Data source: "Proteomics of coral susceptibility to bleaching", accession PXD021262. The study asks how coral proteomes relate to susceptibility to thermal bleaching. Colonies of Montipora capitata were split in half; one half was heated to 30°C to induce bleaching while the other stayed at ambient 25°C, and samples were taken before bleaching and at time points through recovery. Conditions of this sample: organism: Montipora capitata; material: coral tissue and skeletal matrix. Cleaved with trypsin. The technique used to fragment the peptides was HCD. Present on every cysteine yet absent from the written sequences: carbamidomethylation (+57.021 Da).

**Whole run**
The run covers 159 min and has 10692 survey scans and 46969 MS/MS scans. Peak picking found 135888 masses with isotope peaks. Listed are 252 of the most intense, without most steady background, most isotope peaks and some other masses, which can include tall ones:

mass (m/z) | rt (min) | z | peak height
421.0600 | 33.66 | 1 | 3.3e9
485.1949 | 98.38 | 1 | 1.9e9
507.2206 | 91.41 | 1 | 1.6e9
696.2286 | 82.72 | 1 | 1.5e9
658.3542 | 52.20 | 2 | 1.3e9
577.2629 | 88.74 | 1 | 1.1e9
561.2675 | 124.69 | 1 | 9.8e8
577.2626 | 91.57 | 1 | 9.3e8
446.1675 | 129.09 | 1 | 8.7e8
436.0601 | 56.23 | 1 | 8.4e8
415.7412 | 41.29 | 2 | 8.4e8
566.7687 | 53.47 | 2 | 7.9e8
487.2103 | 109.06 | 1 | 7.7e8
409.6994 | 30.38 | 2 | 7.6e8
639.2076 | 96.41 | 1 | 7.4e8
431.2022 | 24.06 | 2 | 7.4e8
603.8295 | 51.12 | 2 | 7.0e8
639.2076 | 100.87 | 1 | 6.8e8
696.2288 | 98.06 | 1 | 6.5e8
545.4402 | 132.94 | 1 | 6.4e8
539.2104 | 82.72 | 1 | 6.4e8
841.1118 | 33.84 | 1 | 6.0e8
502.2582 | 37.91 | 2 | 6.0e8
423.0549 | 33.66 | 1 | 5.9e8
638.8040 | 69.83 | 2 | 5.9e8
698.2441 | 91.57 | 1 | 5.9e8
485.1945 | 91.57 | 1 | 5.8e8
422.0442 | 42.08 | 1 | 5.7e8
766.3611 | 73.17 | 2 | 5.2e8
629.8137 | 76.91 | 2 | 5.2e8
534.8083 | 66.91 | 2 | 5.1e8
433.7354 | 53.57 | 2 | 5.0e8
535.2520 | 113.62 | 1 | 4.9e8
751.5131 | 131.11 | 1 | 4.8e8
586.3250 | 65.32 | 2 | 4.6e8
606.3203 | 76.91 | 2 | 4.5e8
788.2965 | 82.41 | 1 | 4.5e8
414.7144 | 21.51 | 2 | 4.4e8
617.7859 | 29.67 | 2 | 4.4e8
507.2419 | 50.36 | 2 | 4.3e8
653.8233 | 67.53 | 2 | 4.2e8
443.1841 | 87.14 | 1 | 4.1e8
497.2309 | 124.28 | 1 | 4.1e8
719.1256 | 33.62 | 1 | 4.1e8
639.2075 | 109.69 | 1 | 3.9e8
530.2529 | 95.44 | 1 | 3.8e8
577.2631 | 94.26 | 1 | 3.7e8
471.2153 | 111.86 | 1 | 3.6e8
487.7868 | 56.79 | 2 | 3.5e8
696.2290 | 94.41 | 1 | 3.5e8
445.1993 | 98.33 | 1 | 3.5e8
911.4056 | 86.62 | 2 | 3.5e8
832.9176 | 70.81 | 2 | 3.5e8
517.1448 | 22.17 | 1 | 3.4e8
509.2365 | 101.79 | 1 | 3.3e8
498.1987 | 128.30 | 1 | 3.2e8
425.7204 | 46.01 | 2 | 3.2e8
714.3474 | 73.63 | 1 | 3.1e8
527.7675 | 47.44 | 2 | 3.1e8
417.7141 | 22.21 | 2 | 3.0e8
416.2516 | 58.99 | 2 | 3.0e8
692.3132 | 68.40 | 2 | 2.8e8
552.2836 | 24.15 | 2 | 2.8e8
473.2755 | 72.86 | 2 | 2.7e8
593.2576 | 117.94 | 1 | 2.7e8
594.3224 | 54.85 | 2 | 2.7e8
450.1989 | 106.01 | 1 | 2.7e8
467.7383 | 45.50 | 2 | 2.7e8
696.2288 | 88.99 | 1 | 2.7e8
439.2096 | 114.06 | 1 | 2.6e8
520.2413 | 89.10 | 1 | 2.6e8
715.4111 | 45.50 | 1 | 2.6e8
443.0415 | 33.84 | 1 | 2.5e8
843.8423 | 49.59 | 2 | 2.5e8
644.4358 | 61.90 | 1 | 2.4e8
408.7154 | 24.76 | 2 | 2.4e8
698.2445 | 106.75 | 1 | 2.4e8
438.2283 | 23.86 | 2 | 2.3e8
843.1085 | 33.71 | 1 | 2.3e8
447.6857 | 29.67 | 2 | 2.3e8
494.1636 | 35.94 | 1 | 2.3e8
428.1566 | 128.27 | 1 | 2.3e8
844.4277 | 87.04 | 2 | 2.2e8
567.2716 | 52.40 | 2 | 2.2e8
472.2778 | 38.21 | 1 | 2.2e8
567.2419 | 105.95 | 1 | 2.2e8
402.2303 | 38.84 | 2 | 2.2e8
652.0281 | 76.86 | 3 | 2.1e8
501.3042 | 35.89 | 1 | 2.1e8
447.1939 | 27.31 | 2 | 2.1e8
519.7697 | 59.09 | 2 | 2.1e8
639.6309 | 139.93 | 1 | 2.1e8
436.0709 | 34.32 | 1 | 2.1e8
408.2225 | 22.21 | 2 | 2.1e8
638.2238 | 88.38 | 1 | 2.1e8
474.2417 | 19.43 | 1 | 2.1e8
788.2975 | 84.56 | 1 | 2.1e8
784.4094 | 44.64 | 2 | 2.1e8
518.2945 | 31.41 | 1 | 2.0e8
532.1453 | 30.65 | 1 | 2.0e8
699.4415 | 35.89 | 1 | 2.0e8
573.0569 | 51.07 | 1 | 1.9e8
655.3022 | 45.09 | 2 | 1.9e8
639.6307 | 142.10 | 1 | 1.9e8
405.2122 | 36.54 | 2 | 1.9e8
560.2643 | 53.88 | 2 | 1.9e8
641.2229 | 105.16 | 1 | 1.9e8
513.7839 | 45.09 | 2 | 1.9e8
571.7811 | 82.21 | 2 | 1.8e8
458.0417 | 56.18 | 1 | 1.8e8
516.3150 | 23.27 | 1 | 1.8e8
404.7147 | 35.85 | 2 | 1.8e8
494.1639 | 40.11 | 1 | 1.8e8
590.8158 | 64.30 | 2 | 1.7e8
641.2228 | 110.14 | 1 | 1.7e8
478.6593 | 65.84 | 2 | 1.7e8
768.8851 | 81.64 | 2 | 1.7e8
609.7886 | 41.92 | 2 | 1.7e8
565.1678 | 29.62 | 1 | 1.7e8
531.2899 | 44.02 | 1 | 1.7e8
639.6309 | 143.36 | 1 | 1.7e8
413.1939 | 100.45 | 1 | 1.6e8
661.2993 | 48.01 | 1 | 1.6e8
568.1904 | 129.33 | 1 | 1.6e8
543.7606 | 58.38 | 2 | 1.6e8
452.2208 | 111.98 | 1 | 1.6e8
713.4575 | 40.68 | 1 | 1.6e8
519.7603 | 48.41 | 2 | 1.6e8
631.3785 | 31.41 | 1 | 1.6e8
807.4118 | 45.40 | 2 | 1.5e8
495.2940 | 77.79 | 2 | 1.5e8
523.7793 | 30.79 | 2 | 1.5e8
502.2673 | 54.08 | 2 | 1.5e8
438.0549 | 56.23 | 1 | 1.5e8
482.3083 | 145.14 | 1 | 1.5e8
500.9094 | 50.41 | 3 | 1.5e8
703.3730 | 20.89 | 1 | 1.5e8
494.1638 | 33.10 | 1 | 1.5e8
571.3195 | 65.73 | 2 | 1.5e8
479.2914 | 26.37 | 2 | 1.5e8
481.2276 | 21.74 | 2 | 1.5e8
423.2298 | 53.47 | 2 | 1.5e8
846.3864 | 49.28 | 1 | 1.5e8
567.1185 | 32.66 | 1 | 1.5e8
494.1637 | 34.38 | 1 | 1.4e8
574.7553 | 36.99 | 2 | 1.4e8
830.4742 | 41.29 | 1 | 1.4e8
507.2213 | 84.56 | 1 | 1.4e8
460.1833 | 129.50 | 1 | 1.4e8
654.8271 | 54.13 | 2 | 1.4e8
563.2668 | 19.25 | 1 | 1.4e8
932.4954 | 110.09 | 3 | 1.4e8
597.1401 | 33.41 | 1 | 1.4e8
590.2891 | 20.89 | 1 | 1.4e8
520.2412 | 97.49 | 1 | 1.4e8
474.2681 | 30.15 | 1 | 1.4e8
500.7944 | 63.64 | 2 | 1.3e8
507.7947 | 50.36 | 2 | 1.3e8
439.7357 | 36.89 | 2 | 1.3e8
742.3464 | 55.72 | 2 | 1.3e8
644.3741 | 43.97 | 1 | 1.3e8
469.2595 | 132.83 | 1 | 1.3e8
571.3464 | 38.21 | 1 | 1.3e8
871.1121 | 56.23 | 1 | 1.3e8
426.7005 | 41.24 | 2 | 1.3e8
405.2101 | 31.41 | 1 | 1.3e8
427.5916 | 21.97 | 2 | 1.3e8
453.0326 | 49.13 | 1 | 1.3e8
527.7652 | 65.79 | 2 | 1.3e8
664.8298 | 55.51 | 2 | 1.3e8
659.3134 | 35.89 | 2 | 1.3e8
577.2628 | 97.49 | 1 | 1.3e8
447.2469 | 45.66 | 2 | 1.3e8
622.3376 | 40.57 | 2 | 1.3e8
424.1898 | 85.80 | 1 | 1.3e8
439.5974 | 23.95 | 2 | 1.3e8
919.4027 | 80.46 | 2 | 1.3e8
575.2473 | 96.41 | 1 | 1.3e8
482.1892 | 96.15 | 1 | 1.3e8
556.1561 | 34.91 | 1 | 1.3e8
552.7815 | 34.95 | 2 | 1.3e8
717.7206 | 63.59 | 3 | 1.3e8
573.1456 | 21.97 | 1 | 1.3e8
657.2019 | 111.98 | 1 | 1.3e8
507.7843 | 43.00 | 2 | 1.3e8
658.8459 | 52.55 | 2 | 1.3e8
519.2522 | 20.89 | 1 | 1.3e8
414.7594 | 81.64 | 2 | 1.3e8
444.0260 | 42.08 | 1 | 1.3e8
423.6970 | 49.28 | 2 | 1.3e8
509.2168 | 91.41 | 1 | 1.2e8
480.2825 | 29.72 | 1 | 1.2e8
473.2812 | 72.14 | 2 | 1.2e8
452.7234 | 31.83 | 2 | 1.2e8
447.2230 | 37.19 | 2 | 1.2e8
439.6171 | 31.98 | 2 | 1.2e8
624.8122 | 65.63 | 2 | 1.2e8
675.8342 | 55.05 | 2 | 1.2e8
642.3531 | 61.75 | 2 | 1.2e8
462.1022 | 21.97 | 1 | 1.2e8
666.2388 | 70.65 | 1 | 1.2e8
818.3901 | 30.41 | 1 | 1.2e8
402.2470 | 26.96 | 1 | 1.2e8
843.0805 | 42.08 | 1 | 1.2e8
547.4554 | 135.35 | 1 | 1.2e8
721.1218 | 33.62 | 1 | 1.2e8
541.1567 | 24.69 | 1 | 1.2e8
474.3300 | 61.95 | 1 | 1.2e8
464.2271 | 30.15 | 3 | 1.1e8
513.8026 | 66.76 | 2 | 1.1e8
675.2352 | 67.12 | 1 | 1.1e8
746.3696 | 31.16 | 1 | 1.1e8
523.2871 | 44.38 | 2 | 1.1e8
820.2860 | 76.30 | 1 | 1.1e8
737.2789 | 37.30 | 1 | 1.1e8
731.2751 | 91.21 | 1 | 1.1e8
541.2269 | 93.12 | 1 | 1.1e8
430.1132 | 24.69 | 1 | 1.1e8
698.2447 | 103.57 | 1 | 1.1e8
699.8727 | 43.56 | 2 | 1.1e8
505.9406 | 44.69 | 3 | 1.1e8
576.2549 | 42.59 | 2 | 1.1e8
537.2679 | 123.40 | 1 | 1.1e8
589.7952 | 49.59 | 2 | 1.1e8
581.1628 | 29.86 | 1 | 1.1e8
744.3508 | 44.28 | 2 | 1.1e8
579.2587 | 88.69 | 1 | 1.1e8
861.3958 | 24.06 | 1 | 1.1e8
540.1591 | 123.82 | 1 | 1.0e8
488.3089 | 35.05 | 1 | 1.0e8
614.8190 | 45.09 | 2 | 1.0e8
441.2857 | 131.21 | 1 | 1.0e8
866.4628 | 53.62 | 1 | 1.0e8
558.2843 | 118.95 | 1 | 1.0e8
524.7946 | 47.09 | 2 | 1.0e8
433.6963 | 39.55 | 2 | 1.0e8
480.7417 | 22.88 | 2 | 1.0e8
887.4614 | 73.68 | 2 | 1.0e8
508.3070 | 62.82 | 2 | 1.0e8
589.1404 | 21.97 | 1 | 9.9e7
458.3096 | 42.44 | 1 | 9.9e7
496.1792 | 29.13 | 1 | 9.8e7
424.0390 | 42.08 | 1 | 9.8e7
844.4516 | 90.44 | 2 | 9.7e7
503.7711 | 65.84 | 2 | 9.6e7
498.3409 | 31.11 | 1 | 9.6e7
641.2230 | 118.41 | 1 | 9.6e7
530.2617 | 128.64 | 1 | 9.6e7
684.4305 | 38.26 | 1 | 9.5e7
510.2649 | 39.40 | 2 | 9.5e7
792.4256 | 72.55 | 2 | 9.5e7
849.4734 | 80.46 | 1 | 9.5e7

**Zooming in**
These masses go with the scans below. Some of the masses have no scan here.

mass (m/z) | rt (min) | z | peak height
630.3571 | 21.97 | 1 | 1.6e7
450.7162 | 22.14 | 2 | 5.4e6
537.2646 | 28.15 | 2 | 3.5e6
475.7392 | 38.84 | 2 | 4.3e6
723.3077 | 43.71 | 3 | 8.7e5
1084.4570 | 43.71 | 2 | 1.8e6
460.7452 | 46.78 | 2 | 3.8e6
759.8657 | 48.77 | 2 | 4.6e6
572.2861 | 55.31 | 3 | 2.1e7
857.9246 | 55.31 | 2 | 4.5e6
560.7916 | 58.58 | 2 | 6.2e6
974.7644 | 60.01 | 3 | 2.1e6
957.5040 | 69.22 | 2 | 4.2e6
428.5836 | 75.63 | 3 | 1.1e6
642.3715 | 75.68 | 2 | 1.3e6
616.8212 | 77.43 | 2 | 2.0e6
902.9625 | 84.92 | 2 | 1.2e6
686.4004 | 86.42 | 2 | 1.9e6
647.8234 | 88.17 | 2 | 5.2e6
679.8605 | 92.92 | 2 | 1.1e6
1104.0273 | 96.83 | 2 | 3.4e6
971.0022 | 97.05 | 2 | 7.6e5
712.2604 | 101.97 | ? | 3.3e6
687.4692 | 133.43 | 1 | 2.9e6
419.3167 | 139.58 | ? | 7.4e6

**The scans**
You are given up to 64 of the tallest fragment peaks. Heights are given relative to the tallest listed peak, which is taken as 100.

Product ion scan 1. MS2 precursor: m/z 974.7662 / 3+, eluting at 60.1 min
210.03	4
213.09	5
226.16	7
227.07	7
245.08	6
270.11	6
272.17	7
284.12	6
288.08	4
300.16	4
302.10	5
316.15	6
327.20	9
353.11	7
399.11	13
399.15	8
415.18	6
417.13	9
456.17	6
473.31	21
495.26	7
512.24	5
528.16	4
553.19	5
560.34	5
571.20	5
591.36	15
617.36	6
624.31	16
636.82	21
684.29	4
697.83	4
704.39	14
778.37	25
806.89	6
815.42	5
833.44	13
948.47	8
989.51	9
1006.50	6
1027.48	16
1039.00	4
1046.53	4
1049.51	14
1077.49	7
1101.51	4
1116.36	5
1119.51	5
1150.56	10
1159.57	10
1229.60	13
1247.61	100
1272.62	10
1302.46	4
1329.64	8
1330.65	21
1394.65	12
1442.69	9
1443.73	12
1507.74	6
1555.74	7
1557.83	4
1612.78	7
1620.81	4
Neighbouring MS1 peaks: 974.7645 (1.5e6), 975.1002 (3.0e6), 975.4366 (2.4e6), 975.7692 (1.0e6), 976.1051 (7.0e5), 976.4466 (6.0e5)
Marked peaks: y4 = 473.31, y5 +S = 560.34, y8 +GSE = 833.44, y9 +D = 948.47, y10 +T = 1049.51, y11 +T = 1150.56, y12 +P = 1247.61, y12^2+ = 624.31, y13 +M[+15.9949] = 1394.65, y13^2+ = 697.83, y14 +L = 1507.74, y15 +L = 1620.81, b3 +SID = 316.15, b13 = 1302.46, y8-H2O = 815.42, y12-H2O = 1229.60, y13-CH4SO = 1330.65, y14-CH4SO = 1443.73, DGP internal = 270.11, DDG internal = 288.08, GEL internal = 300.16, GDE internal = 302.10, PTK internal = 327.20, EDGP internal = 399.15, DGEL internal = 415.18, DGDE internal = 417.13, PDGEL internal = 512.24
Rank 1: SIDDGDEDGPDGELLM[+15.9949]PTTDGSESPTKK (90%)

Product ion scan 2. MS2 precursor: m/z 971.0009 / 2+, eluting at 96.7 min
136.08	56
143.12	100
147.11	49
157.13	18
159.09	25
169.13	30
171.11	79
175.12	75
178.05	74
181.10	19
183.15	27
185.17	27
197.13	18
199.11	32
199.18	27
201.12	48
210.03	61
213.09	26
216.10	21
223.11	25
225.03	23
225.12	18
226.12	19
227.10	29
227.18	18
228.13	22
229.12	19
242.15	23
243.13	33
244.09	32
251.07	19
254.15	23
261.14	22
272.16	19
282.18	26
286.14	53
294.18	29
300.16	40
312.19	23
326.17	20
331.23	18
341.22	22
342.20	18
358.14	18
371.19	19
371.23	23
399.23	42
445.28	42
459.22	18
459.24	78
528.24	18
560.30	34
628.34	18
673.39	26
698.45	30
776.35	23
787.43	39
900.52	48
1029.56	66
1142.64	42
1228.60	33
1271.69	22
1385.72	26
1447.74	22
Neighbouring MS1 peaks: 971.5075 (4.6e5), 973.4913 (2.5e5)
Marked peaks: -
Rank 1: no confident match

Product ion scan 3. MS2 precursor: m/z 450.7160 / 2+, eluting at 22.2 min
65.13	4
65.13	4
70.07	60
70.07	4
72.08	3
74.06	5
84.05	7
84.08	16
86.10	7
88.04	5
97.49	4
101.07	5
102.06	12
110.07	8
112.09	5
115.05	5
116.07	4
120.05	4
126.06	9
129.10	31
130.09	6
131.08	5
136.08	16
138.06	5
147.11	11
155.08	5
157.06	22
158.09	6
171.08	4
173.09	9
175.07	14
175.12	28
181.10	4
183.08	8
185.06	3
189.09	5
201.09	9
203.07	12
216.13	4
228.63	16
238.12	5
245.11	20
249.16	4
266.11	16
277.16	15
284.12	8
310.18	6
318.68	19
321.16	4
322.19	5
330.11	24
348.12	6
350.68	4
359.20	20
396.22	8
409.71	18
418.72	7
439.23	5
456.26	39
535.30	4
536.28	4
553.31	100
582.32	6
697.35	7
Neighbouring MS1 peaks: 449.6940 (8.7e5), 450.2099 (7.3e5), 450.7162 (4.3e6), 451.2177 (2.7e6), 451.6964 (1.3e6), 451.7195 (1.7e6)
Marked peaks: y1 +K = 147.11, y2 +Y = 310.18, y5 +GSK = 582.32, y6 +D = 697.35, b2 +SD = 203.07, y1-H2O = 129.10, y1-NH3 = 130.09, b2-H2O = 185.06, a2 = 175.07, K-NH3 immonium = 84.08, D immonium = 88.04, Y immonium = 136.08
Rank 1: SDDGSKYK at M+1 (55%); else DTMPPPSR (20%)

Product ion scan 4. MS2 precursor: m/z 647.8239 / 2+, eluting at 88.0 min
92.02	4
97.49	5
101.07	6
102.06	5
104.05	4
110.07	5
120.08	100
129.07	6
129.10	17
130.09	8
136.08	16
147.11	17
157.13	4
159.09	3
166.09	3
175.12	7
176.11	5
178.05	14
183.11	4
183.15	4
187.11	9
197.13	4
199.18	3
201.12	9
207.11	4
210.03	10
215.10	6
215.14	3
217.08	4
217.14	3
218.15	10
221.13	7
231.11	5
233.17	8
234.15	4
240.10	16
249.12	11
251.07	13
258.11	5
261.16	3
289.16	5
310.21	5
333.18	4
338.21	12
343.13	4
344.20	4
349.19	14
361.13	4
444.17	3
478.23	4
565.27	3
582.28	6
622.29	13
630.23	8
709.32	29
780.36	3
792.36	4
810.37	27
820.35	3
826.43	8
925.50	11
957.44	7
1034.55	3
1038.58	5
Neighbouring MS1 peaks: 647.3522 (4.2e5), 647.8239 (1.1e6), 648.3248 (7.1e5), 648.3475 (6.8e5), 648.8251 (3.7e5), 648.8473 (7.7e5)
Marked peaks: y1 +K = 147.11, y2 +A = 218.15, y5 +AEM[+15.9949] = 565.27, y6 +G = 622.29, y7 +S = 709.32, y8 +T = 810.37, y9 +F = 957.44, b3 +[-17.0265]-QLL = 338.21, y1-H2O = 129.10, y1-NH3 = 130.09, y2-NH3 = 201.12, y8-H2O = 792.36, b2-H2O = 207.11, a2 = 197.13, a3 = 310.21, GA internal = 129.07, FT-CO internal = 221.13, FT-H2O internal = 231.11, LF-CO internal = 233.17, GAE-H2O internal = 240.10, FT internal = 249.12, GAE internal = 258.11, LF internal = 261.16, Q immonium = 101.07, E immonium = 102.06, M immonium = 104.05, F immonium = 120.08
Rank 1: [-17.0265]-QLLFTSGAEM[+15.9949]AK (99%)

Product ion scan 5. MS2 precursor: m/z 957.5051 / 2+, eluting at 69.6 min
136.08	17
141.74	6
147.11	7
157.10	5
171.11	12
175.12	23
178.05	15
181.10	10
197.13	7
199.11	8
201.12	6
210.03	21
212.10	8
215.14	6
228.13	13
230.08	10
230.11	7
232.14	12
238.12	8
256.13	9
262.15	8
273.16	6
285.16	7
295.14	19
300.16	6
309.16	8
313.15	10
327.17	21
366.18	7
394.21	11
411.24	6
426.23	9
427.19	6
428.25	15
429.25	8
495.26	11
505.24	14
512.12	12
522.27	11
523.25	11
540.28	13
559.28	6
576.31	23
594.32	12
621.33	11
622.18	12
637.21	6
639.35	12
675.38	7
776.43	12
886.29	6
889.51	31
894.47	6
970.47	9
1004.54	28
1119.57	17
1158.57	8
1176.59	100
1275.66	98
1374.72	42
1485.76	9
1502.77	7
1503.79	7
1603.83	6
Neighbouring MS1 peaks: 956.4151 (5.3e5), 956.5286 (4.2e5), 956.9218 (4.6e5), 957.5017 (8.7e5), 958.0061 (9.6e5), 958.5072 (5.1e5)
Marked peaks: y1 +R = 175.12, y2 +S = 262.15, y5 +TNV = 576.31, y6 +V = 675.38, y7 +T = 776.43, y8 +L = 889.51, y9 +D = 1004.54, y10 +D = 1119.57, y11 +G = 1176.59, y12 +V = 1275.66, y13 +V = 1374.72, y14 +Q = 1502.77, y15 +T = 1603.83, b2 +VG = 157.10, b6 = 540.28, b7 +V = 639.35, y5-NH3 = 559.28, y11-H2O = 1158.57, y14-NH3 = 1485.76, b5-H2O = 394.21, b6-H2O = 522.27, b6-NH3 = 523.25, b7-H2O = 621.33, PT-CO internal = 171.11, PT-H2O internal = 181.10, LT-H2O internal = 197.13, PT internal = 199.11, TV internal = 201.12, GGP internal = 212.10, LT internal = 215.14, QV internal = 228.13, TQ internal = 230.11, GPT-H2O internal = 238.12, GPT internal = 256.13, PTQ-H2O internal = 309.16, GGPT internal = 313.15, PTQ internal = 327.17, PTQV internal = 426.23, TQVV internal = 428.25
Rank 1: VGGPTQVVGDDLTVTNVSR (99%)

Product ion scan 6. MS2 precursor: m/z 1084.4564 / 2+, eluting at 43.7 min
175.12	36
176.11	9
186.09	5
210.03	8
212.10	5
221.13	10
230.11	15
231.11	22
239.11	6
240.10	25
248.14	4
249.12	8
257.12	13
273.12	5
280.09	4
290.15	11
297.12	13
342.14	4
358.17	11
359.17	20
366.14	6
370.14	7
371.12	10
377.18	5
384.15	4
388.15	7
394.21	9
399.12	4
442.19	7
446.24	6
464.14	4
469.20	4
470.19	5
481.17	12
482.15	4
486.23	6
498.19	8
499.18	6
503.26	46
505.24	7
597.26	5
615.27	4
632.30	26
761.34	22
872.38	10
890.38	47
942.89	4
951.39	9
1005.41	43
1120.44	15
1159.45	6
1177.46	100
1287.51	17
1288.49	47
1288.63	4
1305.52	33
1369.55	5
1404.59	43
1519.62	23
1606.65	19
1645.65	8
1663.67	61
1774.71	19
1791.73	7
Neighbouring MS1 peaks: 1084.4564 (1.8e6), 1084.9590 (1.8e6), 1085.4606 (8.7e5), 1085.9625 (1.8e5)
Marked peaks: y1 +R = 175.12, y2 +D = 290.15, y7 = 761.34, y8 +E = 890.38, y9 +D = 1005.41, y10 +D = 1120.44, y11 +G = 1177.46, y12 +Q = 1305.52, y13 +V = 1404.59, y14 +D = 1519.62, y15 +S = 1606.65, y16 +G = 1663.67, y17 +Q = 1791.73, b2 +FT = 249.12, b3 +Q = 377.18, b4 +Q = 505.24, y2-NH3 = 273.12, y8-H2O = 872.38, y11-H2O = 1159.45, y12-H2O = 1287.51, y12-NH3 = 1288.49, y16-H2O = 1645.65, y17-NH3 = 1774.71, y18-H2O^2+ = 951.39, b2-H2O = 231.11, b3-H2O = 359.17, a2 = 221.13, QG internal = 186.09, TQ-H2O internal = 212.10, TQ internal = 230.11, QQ internal = 257.12, TQQ internal = 358.17, QGSD internal = 388.15
Rank 1: FTQQGSDVQGDDEDEGAVDR (95%); else FTQQGSDVQGDDEEDGAVDR (5%)

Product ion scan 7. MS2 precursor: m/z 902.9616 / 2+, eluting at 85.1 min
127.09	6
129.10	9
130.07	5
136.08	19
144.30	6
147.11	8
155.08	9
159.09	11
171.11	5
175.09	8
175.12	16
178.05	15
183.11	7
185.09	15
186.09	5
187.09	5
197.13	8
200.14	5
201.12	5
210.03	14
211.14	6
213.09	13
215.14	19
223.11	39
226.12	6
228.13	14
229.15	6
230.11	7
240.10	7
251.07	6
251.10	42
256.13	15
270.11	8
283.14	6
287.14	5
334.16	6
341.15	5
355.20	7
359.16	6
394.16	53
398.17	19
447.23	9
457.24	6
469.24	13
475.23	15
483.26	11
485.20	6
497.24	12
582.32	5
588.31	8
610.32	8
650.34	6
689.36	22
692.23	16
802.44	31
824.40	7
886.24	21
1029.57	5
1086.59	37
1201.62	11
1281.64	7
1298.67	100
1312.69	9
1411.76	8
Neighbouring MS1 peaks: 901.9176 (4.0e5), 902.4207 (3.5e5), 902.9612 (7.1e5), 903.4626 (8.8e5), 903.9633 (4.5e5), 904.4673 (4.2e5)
Marked peaks: y1 +R = 175.12, y5 = 588.31, y6 +T = 689.36, y7 +I = 802.44, y9 +QV = 1029.57, y10 +G = 1086.59, y11 +D = 1201.62, y12 +P = 1298.67, y13 +L = 1411.76, b2 +SY = 251.10, b3 +E[+14.0157] = 394.16, y12-NH3 = 1281.64, a2 = 223.11, TV-H2O internal = 183.11, PD-CO internal = 185.09, GQ internal = 186.09, IT-H2O internal = 197.13, QV-CO internal = 200.14, TV internal = 201.12, LP internal = 211.14, PD internal = 213.09, IT internal = 215.14, QV internal = 228.13, PDG internal = 270.11, PDGQ internal = 398.17, PDGQV internal = 497.24, PDGQVI internal = 610.32, Y immonium = 136.08
Rank 1: SYE[+14.0157]LPDGQVITVGNE[+14.0157]R (90%)

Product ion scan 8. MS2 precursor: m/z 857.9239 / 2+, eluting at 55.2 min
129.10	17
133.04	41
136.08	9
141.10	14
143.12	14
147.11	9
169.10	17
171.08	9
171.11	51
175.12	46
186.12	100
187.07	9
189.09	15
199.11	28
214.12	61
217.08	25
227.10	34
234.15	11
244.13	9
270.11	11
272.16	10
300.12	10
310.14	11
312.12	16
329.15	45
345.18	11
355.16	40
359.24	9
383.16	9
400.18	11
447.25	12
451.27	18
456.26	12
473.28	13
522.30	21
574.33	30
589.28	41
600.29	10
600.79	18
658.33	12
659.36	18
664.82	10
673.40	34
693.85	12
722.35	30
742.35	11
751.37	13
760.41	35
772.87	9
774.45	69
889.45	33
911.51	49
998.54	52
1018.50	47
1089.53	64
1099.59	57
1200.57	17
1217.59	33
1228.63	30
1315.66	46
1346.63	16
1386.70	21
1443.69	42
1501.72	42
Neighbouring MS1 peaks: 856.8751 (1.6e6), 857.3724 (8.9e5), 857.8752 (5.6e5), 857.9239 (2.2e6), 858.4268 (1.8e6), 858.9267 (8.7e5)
Marked peaks: y1 +R = 175.12, y3 +YI = 451.27, y4 +A = 522.30, y5 +H = 659.36, y6 +T = 760.41, y7 +E = 889.45, y8 +E = 1018.50, y9 +A = 1089.53, y10 +Q = 1217.59, y11 +E = 1346.63, y12 +P = 1443.69, y12^2+ = 722.35, y13^2+ +T = 772.87, b2 +VA = 171.11, b3 +T = 272.16, y10-NH3 = 1200.57, y10-H2O^2+ = 600.29, y10-NH3^2+ = 600.79, y11-H2O^2+ = 664.82, a2 = 143.12, EQA internal = 329.15, PEQ internal = 355.16, Y immonium = 136.08
Rank 1: VATPEQAEETHAYIR (99%)

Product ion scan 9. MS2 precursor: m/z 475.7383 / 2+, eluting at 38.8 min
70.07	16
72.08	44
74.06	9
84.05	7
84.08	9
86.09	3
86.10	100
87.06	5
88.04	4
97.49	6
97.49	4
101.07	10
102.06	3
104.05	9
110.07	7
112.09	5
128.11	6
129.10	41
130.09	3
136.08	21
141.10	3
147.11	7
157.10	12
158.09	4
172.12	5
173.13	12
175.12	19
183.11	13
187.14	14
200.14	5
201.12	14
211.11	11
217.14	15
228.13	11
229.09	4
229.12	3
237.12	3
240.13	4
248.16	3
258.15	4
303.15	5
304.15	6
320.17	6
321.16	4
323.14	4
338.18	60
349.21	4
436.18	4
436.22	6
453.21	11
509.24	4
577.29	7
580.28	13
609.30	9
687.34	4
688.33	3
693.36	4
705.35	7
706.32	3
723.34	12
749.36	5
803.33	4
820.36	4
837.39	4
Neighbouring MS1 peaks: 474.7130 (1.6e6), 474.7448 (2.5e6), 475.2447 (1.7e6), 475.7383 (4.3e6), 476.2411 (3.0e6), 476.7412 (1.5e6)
Marked peaks: y1 +R = 175.12, y2 +Y = 338.18, y3 +D = 453.21, y5 +GV = 609.30, y6 +N = 723.34, y7 +N = 837.39, b2 +LN = 228.13, y1-NH3 = 158.09, y2-H2O = 320.17, y2-NH3 = 321.16, y3-NH3 = 436.18, y6-NH3 = 706.32, y7-NH3 = 820.36, b2-NH3 = 211.11, a2 = 200.14, GV-CO internal = 129.10, GV internal = 157.10, NN internal = 229.09, V immonium = 72.08, L/I immonium = 86.10, N immonium = 87.06, D immonium = 88.04, R-NH3 immonium = 112.09, Y immonium = 136.08
Rank 1: LNNGVDYR (99%)

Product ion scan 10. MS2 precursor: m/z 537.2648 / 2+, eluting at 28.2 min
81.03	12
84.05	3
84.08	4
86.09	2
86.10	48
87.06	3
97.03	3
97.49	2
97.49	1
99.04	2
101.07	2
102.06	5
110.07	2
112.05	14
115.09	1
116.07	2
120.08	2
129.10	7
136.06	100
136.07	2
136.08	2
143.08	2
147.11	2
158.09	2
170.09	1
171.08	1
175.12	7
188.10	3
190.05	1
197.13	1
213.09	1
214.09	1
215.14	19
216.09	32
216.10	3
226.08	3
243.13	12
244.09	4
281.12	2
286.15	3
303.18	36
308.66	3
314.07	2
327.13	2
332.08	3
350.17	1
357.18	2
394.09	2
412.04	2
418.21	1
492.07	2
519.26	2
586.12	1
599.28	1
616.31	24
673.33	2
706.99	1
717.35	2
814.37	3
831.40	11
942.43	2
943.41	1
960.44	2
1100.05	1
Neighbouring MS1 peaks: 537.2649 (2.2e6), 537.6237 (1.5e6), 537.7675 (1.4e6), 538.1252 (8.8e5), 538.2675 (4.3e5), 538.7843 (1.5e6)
Marked peaks: y1 +R = 175.12, y2 +Q = 303.18, y3 +D = 418.21, y4 +T = 519.26, y5 +P = 616.31, y5^2+ = 308.66, y6 +T = 717.35, y7 +N = 831.40, y8 +E = 960.44, b2 +IE = 243.13, b3 +N = 357.18, y1-NH3 = 158.09, y2-NH3 = 286.15, y5-NH3 = 599.28, y6-H2O^2+ = 350.17, y7-NH3 = 814.37, y8-H2O = 942.43, y8-NH3 = 943.41, a2 = 215.14, NT-CO internal = 188.10, NT internal = 216.10, EN-H2O internal = 226.08, EN internal = 244.09, E-H2O immonium = 84.05, L/I immonium = 86.10, N immonium = 87.06, Q immonium = 101.07, E immonium = 102.06
Rank 1: IENTPTDQR (99%)

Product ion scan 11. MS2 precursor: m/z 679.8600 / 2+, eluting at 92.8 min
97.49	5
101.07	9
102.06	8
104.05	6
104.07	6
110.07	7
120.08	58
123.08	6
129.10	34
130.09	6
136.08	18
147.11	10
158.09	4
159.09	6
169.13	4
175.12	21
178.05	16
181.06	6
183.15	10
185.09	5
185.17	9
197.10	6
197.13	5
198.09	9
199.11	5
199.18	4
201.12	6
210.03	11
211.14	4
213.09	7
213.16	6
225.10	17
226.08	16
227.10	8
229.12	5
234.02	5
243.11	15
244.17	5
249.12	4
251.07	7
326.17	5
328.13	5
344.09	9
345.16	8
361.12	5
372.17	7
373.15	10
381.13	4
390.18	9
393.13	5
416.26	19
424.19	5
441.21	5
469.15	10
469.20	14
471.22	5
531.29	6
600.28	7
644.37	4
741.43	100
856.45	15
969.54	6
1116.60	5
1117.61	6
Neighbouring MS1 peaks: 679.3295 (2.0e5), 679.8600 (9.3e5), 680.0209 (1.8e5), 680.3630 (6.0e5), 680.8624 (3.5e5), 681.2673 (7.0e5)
Marked peaks: y1 +R = 175.12, y3 +QL = 416.26, y4 +D = 531.29, y5 +L = 644.37, y6 +P = 741.43, y7 +D = 856.45, y8 +L = 969.54, y9 +F = 1116.60, b2 +QN = 243.11, b3 +F = 390.18, y1-NH3 = 158.09, b2-H2O = 225.10, b2-NH3 = 226.08, b3-H2O = 372.17, b3-NH3 = 373.15, b5-H2O = 600.28, a1 = 101.07, PL-CO internal = 183.15, DP-CO internal = 185.09, LD-CO internal = 201.12, PL internal = 211.14, DP internal = 213.09, LD internal = 229.12, LDP internal = 326.17, F immonium = 120.08, y9 isotope = 1117.61
Rank 1: QNFLDPLDQLR (99%)

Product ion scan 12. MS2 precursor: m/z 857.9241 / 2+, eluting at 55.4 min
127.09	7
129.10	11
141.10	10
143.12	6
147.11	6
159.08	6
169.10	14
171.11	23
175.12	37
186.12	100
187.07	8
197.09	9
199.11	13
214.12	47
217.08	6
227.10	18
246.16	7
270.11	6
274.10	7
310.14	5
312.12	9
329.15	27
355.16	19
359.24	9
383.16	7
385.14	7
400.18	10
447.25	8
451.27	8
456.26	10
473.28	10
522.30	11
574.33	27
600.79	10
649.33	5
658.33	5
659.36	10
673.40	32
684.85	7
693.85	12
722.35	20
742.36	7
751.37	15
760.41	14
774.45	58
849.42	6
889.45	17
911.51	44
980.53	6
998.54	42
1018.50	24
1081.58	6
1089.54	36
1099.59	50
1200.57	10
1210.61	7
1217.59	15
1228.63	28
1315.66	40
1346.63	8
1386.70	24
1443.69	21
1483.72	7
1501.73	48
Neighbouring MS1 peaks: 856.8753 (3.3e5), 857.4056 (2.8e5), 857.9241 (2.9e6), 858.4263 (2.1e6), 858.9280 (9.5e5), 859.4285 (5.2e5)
Same precursor as scan 8 and at about the same time. The peaks in common include that scan's y6, y7, y8, y9, y10, y11, y12 and y12^2+.
Marked peaks: y1 +R = 175.12, y3 +YI = 451.27, y4 +A = 522.30, y5 +H = 659.36, y6 +T = 760.41, y7 +E = 889.45, y8 +E = 1018.50, y9 +A = 1089.54, y10 +Q = 1217.59, y11 +E = 1346.63, y12 +P = 1443.69, y12^2+ = 722.35, b2 +VA = 171.11, y10-NH3 = 1200.57, y10-NH3^2+ = 600.79, a2 = 143.12, prec-NH3^2+ = 849.42, EQA internal = 329.15, PEQ internal = 355.16
Rank 1: VATPEQAEETHAYIR (99%)

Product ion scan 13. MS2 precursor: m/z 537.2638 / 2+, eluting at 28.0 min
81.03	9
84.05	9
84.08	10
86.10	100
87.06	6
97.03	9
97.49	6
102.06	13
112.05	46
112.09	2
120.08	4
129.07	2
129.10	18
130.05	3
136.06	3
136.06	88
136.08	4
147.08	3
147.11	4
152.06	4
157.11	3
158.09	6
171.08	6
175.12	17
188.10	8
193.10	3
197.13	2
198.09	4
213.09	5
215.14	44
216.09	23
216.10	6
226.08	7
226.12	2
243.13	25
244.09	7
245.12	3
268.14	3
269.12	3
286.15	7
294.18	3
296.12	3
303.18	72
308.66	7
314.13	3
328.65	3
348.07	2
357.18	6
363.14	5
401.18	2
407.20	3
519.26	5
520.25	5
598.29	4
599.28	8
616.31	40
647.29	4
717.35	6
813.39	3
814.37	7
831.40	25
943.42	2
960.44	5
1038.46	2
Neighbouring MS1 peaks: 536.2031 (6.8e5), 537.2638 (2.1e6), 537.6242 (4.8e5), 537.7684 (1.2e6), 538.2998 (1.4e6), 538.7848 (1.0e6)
Same precursor as scan 10 and at about the same time. Recurring here: scan 10's y1, y2, y4, y5, y5^2+, y6, y7 and y8.
Marked peaks: y1 +R = 175.12, y2 +Q = 303.18, y4 +TD = 519.26, y5 +P = 616.31, y5^2+ = 308.66, y6 +T = 717.35, y7 +N = 831.40, y8 +E = 960.44, b2 +IE = 243.13, b3 +N = 357.18, y1-H2O = 157.11, y1-NH3 = 158.09, y2-NH3 = 286.15, y3-NH3 = 401.18, y5-H2O = 598.29, y5-NH3 = 599.28, y7-H2O = 813.39, y7-NH3 = 814.37, y7-H2O^2+ = 407.20, y8-NH3 = 943.42, a2 = 215.14, NT-CO internal = 188.10, NT-H2O internal = 198.09, NT internal = 216.10, EN-H2O internal = 226.08, EN internal = 244.09, PTD-H2O internal = 296.12, PTD internal = 314.13, E-H2O immonium = 84.05, L/I immonium = 86.10, N immonium = 87.06, E immonium = 102.06, R-NH3 immonium = 112.09
Rank 1: IENTPTDQR (99%)

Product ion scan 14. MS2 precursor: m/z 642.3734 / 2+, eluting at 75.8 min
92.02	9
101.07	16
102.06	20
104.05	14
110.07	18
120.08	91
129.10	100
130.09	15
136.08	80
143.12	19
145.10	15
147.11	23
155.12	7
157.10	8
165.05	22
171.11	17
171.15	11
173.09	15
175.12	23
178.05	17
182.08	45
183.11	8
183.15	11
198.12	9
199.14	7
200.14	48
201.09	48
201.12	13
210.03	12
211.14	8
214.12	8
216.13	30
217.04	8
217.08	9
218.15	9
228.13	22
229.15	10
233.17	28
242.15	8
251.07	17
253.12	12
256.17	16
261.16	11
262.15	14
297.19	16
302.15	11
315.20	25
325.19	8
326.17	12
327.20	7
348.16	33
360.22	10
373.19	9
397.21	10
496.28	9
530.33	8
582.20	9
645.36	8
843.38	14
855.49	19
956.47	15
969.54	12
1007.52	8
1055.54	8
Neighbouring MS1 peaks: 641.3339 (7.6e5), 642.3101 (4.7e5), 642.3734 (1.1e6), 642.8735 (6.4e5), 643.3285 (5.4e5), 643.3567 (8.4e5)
Marked peaks: y1 +K = 147.11, y2 +A = 218.15, y4 +AA = 360.22, y6 +AV = 530.33, y7 +D = 645.36, y9 +PL = 855.49, y10 +N = 969.54, b2 +SK = 216.13, b3 +V = 315.20, y1-H2O = 129.10, y1-NH3 = 130.09, y2-H2O = 200.14, y2-NH3 = 201.12, b2-H2O = 198.12, b3-H2O = 297.19
Rank 1: SKVNPLDAVAAAK (99%)

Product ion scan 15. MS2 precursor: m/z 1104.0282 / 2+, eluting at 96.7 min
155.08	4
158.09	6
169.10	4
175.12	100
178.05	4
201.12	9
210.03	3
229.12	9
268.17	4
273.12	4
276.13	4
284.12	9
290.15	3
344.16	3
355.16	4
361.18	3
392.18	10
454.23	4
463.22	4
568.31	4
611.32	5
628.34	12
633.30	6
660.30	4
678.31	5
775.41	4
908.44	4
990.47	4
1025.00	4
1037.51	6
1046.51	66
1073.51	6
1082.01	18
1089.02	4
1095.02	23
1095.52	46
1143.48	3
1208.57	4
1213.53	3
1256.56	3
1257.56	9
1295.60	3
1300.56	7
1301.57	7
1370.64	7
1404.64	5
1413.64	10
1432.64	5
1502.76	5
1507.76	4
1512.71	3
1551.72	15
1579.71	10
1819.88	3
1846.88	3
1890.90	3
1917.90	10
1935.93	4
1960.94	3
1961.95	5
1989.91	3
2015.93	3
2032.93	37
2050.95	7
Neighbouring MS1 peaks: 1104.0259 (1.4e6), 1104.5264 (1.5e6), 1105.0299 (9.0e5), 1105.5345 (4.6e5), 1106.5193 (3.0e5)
Marked peaks: -
Rank 1: not identified

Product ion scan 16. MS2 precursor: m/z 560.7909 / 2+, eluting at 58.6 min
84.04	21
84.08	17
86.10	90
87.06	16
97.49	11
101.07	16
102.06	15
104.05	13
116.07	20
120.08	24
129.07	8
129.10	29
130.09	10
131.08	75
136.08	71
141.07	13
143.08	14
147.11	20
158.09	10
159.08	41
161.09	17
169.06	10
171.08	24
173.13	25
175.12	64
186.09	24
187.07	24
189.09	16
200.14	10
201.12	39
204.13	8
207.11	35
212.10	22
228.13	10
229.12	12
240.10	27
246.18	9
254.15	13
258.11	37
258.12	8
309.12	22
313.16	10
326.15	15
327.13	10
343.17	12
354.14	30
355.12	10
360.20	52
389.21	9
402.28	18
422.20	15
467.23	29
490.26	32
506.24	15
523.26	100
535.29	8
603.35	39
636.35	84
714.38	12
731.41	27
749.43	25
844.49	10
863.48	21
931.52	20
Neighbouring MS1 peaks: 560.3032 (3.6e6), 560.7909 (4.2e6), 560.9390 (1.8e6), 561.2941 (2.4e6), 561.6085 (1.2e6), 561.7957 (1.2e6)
Marked peaks: y1 +R = 175.12, y4 +GGA = 360.20, y5 +Y = 523.26, y6 +L = 636.35, y7 +L = 749.43, y8 +N = 863.48, b2 +EG = 187.07, b3 +A = 258.11, y1-NH3 = 158.09, y4-NH3 = 343.17, y5-NH3 = 506.24, b2-H2O = 169.06, b3-H2O = 240.10, b4-H2O = 354.14, b4-NH3 = 355.12, b5-H2O = 467.23, a1 = 102.06, a2 = 159.08, GA-CO internal = 101.07, GA internal = 129.07, AN internal = 186.09, NL-CO internal = 200.14, NL internal = 228.13, E-H2O immonium = 84.04, L/I immonium = 86.10, N immonium = 87.06, Y immonium = 136.08
Rank 1: EGANLLYGGAR (99%)

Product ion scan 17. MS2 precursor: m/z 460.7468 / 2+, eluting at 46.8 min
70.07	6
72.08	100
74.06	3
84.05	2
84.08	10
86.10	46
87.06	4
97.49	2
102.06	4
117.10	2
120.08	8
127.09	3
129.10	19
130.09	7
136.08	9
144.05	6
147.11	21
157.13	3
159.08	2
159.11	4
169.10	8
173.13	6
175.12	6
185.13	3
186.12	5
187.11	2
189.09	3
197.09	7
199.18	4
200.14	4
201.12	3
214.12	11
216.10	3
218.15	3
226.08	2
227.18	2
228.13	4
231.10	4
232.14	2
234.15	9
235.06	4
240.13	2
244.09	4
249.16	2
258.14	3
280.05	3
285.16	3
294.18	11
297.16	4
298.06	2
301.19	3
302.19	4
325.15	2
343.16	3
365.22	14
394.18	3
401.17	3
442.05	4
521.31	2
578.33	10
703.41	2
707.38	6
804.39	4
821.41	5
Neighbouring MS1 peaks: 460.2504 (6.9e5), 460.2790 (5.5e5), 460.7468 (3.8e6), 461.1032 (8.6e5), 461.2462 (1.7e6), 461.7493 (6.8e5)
Marked peaks: y1 +K = 147.11, y2 +F = 294.18, y3 +A = 365.22, y5 +GV = 521.31, y6 +G = 578.33, y7 +E = 707.38, y8 +N = 821.41, b2 +VN = 214.12, b3 +E = 343.16, y1-H2O = 129.10, y1-NH3 = 130.09, y8-NH3 = 804.39, b2-NH3 = 197.09, b3-H2O = 325.15, a2 = 186.12, NE-CO internal = 216.10, NE-H2O internal = 226.08, GVA internal = 228.13, NE internal = 244.09, GGVA internal = 285.16, V immonium = 72.08, E-H2O immonium = 84.05, K-NH3 immonium = 84.08, N immonium = 87.06, E immonium = 102.06, F immonium = 120.08
Rank 1: VNEGGVAFK (99%)

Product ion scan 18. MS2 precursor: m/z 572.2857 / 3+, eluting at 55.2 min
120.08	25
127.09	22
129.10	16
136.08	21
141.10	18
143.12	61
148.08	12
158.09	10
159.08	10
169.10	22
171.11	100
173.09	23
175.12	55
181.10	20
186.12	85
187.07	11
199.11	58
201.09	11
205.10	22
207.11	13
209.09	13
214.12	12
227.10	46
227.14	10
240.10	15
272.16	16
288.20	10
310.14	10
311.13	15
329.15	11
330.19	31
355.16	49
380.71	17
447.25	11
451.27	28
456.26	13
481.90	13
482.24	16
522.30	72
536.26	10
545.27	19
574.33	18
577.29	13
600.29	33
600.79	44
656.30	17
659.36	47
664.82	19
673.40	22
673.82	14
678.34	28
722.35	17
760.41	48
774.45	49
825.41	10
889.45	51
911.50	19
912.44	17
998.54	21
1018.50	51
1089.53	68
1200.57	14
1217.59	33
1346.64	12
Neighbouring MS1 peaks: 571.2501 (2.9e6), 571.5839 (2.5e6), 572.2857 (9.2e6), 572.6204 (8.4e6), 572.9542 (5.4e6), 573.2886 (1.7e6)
The same neutral mass as scan 12, in a different charge state and at about the same time. The peaks in common include scan 12's y5, y6, y7, y8, y9, y10, y11 and y12^2+.
Marked peaks: y1 +R = 175.12, y2 +I = 288.20, y3 +Y = 451.27, y4 +A = 522.30, y5 +H = 659.36, y5^2+ = 330.19, y6 +T = 760.41, y6^2+ = 380.71, y7 +E = 889.45, y8 +E = 1018.50, y9 +A = 1089.53, y9^2+ = 545.27, y10 +Q = 1217.59, y11 +E = 1346.64, y11^2+ = 673.82, y12^2+ +P = 722.35, y12^3+ = 481.90, b2 +VA = 171.11, b3 +T = 272.16, y1-NH3 = 158.09, y9-H2O^2+ = 536.26, y10-NH3 = 1200.57, y10-H2O^2+ = 600.29, y10-NH3^2+ = 600.79, y11-H2O^2+ = 664.82, a2 = 143.12, AT internal = 173.09, TP-H2O internal = 181.10, TP internal = 199.11, AE internal = 201.09, PE-H2O internal = 209.09, PE internal = 227.10, EQA-H2O internal = 311.13, EQA internal = 329.15, PEQ internal = 355.16, Y immonium = 136.08, y12^3+ isotope = 482.24
Rank 1: VATPEQAEETHAYIR (99%)

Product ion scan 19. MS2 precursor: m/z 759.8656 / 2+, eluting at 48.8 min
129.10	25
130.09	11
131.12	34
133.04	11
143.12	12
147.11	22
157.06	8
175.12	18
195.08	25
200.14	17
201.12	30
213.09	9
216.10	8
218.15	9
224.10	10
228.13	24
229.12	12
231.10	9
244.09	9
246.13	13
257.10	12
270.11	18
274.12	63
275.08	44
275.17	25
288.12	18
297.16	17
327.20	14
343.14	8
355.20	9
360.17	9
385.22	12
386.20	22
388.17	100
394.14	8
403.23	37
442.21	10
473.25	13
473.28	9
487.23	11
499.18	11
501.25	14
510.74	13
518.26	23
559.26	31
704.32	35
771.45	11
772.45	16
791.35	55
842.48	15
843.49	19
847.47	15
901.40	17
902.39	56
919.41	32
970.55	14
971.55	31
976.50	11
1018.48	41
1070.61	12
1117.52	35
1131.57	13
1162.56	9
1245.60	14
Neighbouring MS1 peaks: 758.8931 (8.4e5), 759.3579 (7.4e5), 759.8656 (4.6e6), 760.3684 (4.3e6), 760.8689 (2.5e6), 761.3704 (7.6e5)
Marked peaks: y1 +K = 147.11, y2 +A = 218.15, y3 +G = 275.17, y4 +Q = 403.23, y5 +D = 518.26, y7 +GE = 704.32, y8 +S = 791.35, y9 +Q = 919.41, y10 +V = 1018.48, y11 +L = 1131.57, y12 +N = 1245.60, b2 +IC = 274.12, b3 +N = 388.17, b4 +L = 501.25, y1-H2O = 129.10, y1-NH3 = 130.09, y2-H2O = 200.14, y2-NH3 = 201.12, y4-H2O = 385.22, y4-NH3 = 386.20, y9-H2O = 901.40, y9-NH3 = 902.39, a2 = 246.13, a3 = 360.17, a4 = 473.25, QS internal = 216.10, NL internal = 228.13, DQ internal = 244.09, CN internal = 275.08, NLV internal = 327.20, CNLV internal = 487.23, C(cam) immonium = 133.04
Rank 1: ICNLVQSGEDQGAK (99%)

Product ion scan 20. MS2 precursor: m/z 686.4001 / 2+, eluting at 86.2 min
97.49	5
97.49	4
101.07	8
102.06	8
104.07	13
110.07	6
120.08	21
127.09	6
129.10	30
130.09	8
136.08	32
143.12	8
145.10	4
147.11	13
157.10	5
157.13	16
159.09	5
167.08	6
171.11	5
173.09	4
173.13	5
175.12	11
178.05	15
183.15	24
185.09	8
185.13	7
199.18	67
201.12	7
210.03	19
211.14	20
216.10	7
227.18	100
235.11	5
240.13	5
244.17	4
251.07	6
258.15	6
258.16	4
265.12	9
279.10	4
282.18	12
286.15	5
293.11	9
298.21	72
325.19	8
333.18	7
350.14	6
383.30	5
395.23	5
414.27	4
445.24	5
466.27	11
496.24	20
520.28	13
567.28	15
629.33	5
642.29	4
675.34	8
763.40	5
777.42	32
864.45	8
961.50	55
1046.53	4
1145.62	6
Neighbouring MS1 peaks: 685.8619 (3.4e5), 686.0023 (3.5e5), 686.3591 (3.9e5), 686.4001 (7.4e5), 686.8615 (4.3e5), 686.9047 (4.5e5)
Marked peaks: y1 +K = 147.11, y3 +GE = 333.18, y4 +Y = 496.24, y5 +A = 567.28, y7 +PL = 777.42, y8 +S = 864.45, y9 +P = 961.50, y11 +AI = 1145.62, b2 +LI = 227.18, b3 +A = 298.21, y1-H2O = 129.10, y1-NH3 = 130.09, y2-H2O = 258.15, a2 = 199.18, PS-CO internal = 157.10, IA-CO internal = 157.13, PS-H2O internal = 167.08, IP-CO internal = 183.15, PS internal = 185.09, IA internal = 185.13, IP internal = 211.14, AY internal = 235.11, AIP internal = 282.18, YGE internal = 350.14, IPSP internal = 395.23, PLAY internal = 445.24, PSPLA internal = 466.27, PSPLAY internal = 629.33, E immonium = 102.06, Y immonium = 136.08
Rank 1: LIAIPSPLAYGEK (99%)

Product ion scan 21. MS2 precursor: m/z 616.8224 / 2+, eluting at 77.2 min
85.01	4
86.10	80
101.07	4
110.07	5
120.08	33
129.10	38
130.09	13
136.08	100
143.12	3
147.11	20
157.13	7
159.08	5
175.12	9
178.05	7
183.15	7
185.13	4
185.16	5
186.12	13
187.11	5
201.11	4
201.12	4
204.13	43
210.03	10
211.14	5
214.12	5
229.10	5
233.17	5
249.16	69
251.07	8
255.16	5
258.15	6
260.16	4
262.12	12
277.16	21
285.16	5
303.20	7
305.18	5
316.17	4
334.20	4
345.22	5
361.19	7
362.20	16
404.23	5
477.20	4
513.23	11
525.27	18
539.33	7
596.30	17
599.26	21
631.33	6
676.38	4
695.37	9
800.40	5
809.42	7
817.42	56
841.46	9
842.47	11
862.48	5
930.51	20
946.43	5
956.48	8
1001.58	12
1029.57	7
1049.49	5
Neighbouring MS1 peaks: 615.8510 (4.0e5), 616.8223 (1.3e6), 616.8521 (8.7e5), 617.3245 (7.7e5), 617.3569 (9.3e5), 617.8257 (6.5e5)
Marked peaks: y1 +K = 147.11, y2 +G = 204.13, y3 +T = 305.18, y4 +G = 362.20, y5 +Y = 525.27, y6 +A = 596.30, y7 +V = 695.37, y8 +N = 809.42, y9 +F = 956.48, b2 +YI = 277.16, y1-H2O = 129.10, y1-NH3 = 130.09, y2-H2O = 186.12, y2-NH3 = 187.11, a2 = 249.16, GT internal = 159.08, NV internal = 214.12, FN internal = 262.12, NVA internal = 285.16, FNV internal = 361.19, L/I immonium = 86.10, F immonium = 120.08, Y immonium = 136.08
Rank 1: YIFNVAYGTGK (99%)
Probable second peptide in the scan: RLAPTYDLVGK/2 at m/z 616.85, with y3 = 303.20, b5 = 539.33, b7 = 817.42, b8 = 930.51, b9 = 1029.57

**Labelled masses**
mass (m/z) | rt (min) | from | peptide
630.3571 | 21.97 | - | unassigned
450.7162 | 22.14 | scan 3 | SDDGSKYK at M+1 (uncertain)
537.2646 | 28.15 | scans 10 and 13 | IENTPTDQR
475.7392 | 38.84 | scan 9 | LNNGVDYR
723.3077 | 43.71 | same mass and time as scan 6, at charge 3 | FTQQGSDVQGDDEDEGAVDR
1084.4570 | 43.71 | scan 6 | FTQQGSDVQGDDEDEGAVDR
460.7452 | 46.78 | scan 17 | VNEGGVAFK
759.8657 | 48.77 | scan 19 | ICNLVQSGEDQGAK
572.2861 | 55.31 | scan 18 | VATPEQAEETHAYIR
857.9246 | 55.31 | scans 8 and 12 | VATPEQAEETHAYIR
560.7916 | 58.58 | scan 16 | EGANLLYGGAR
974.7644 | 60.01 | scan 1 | SIDDGDEDGPDGELLM[+15.9949]PTTDGSESPTKK
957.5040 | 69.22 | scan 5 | VGGPTQVVGDDLTVTNVSR
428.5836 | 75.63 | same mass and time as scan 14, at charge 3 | SKVNPLDAVAAAK
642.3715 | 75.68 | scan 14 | SKVNPLDAVAAAK
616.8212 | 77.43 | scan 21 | YIFNVAYGTGK
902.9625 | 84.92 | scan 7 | SYE[+14.0157]LPDGQVITVGNE[+14.0157]R
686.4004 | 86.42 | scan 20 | LIAIPSPLAYGEK
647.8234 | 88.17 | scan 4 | [-17.0265]-QLLFTSGAEM[+15.9949]AK
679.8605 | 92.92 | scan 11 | QNFLDPLDQLR
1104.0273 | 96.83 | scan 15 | unassigned
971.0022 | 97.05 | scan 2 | unassigned
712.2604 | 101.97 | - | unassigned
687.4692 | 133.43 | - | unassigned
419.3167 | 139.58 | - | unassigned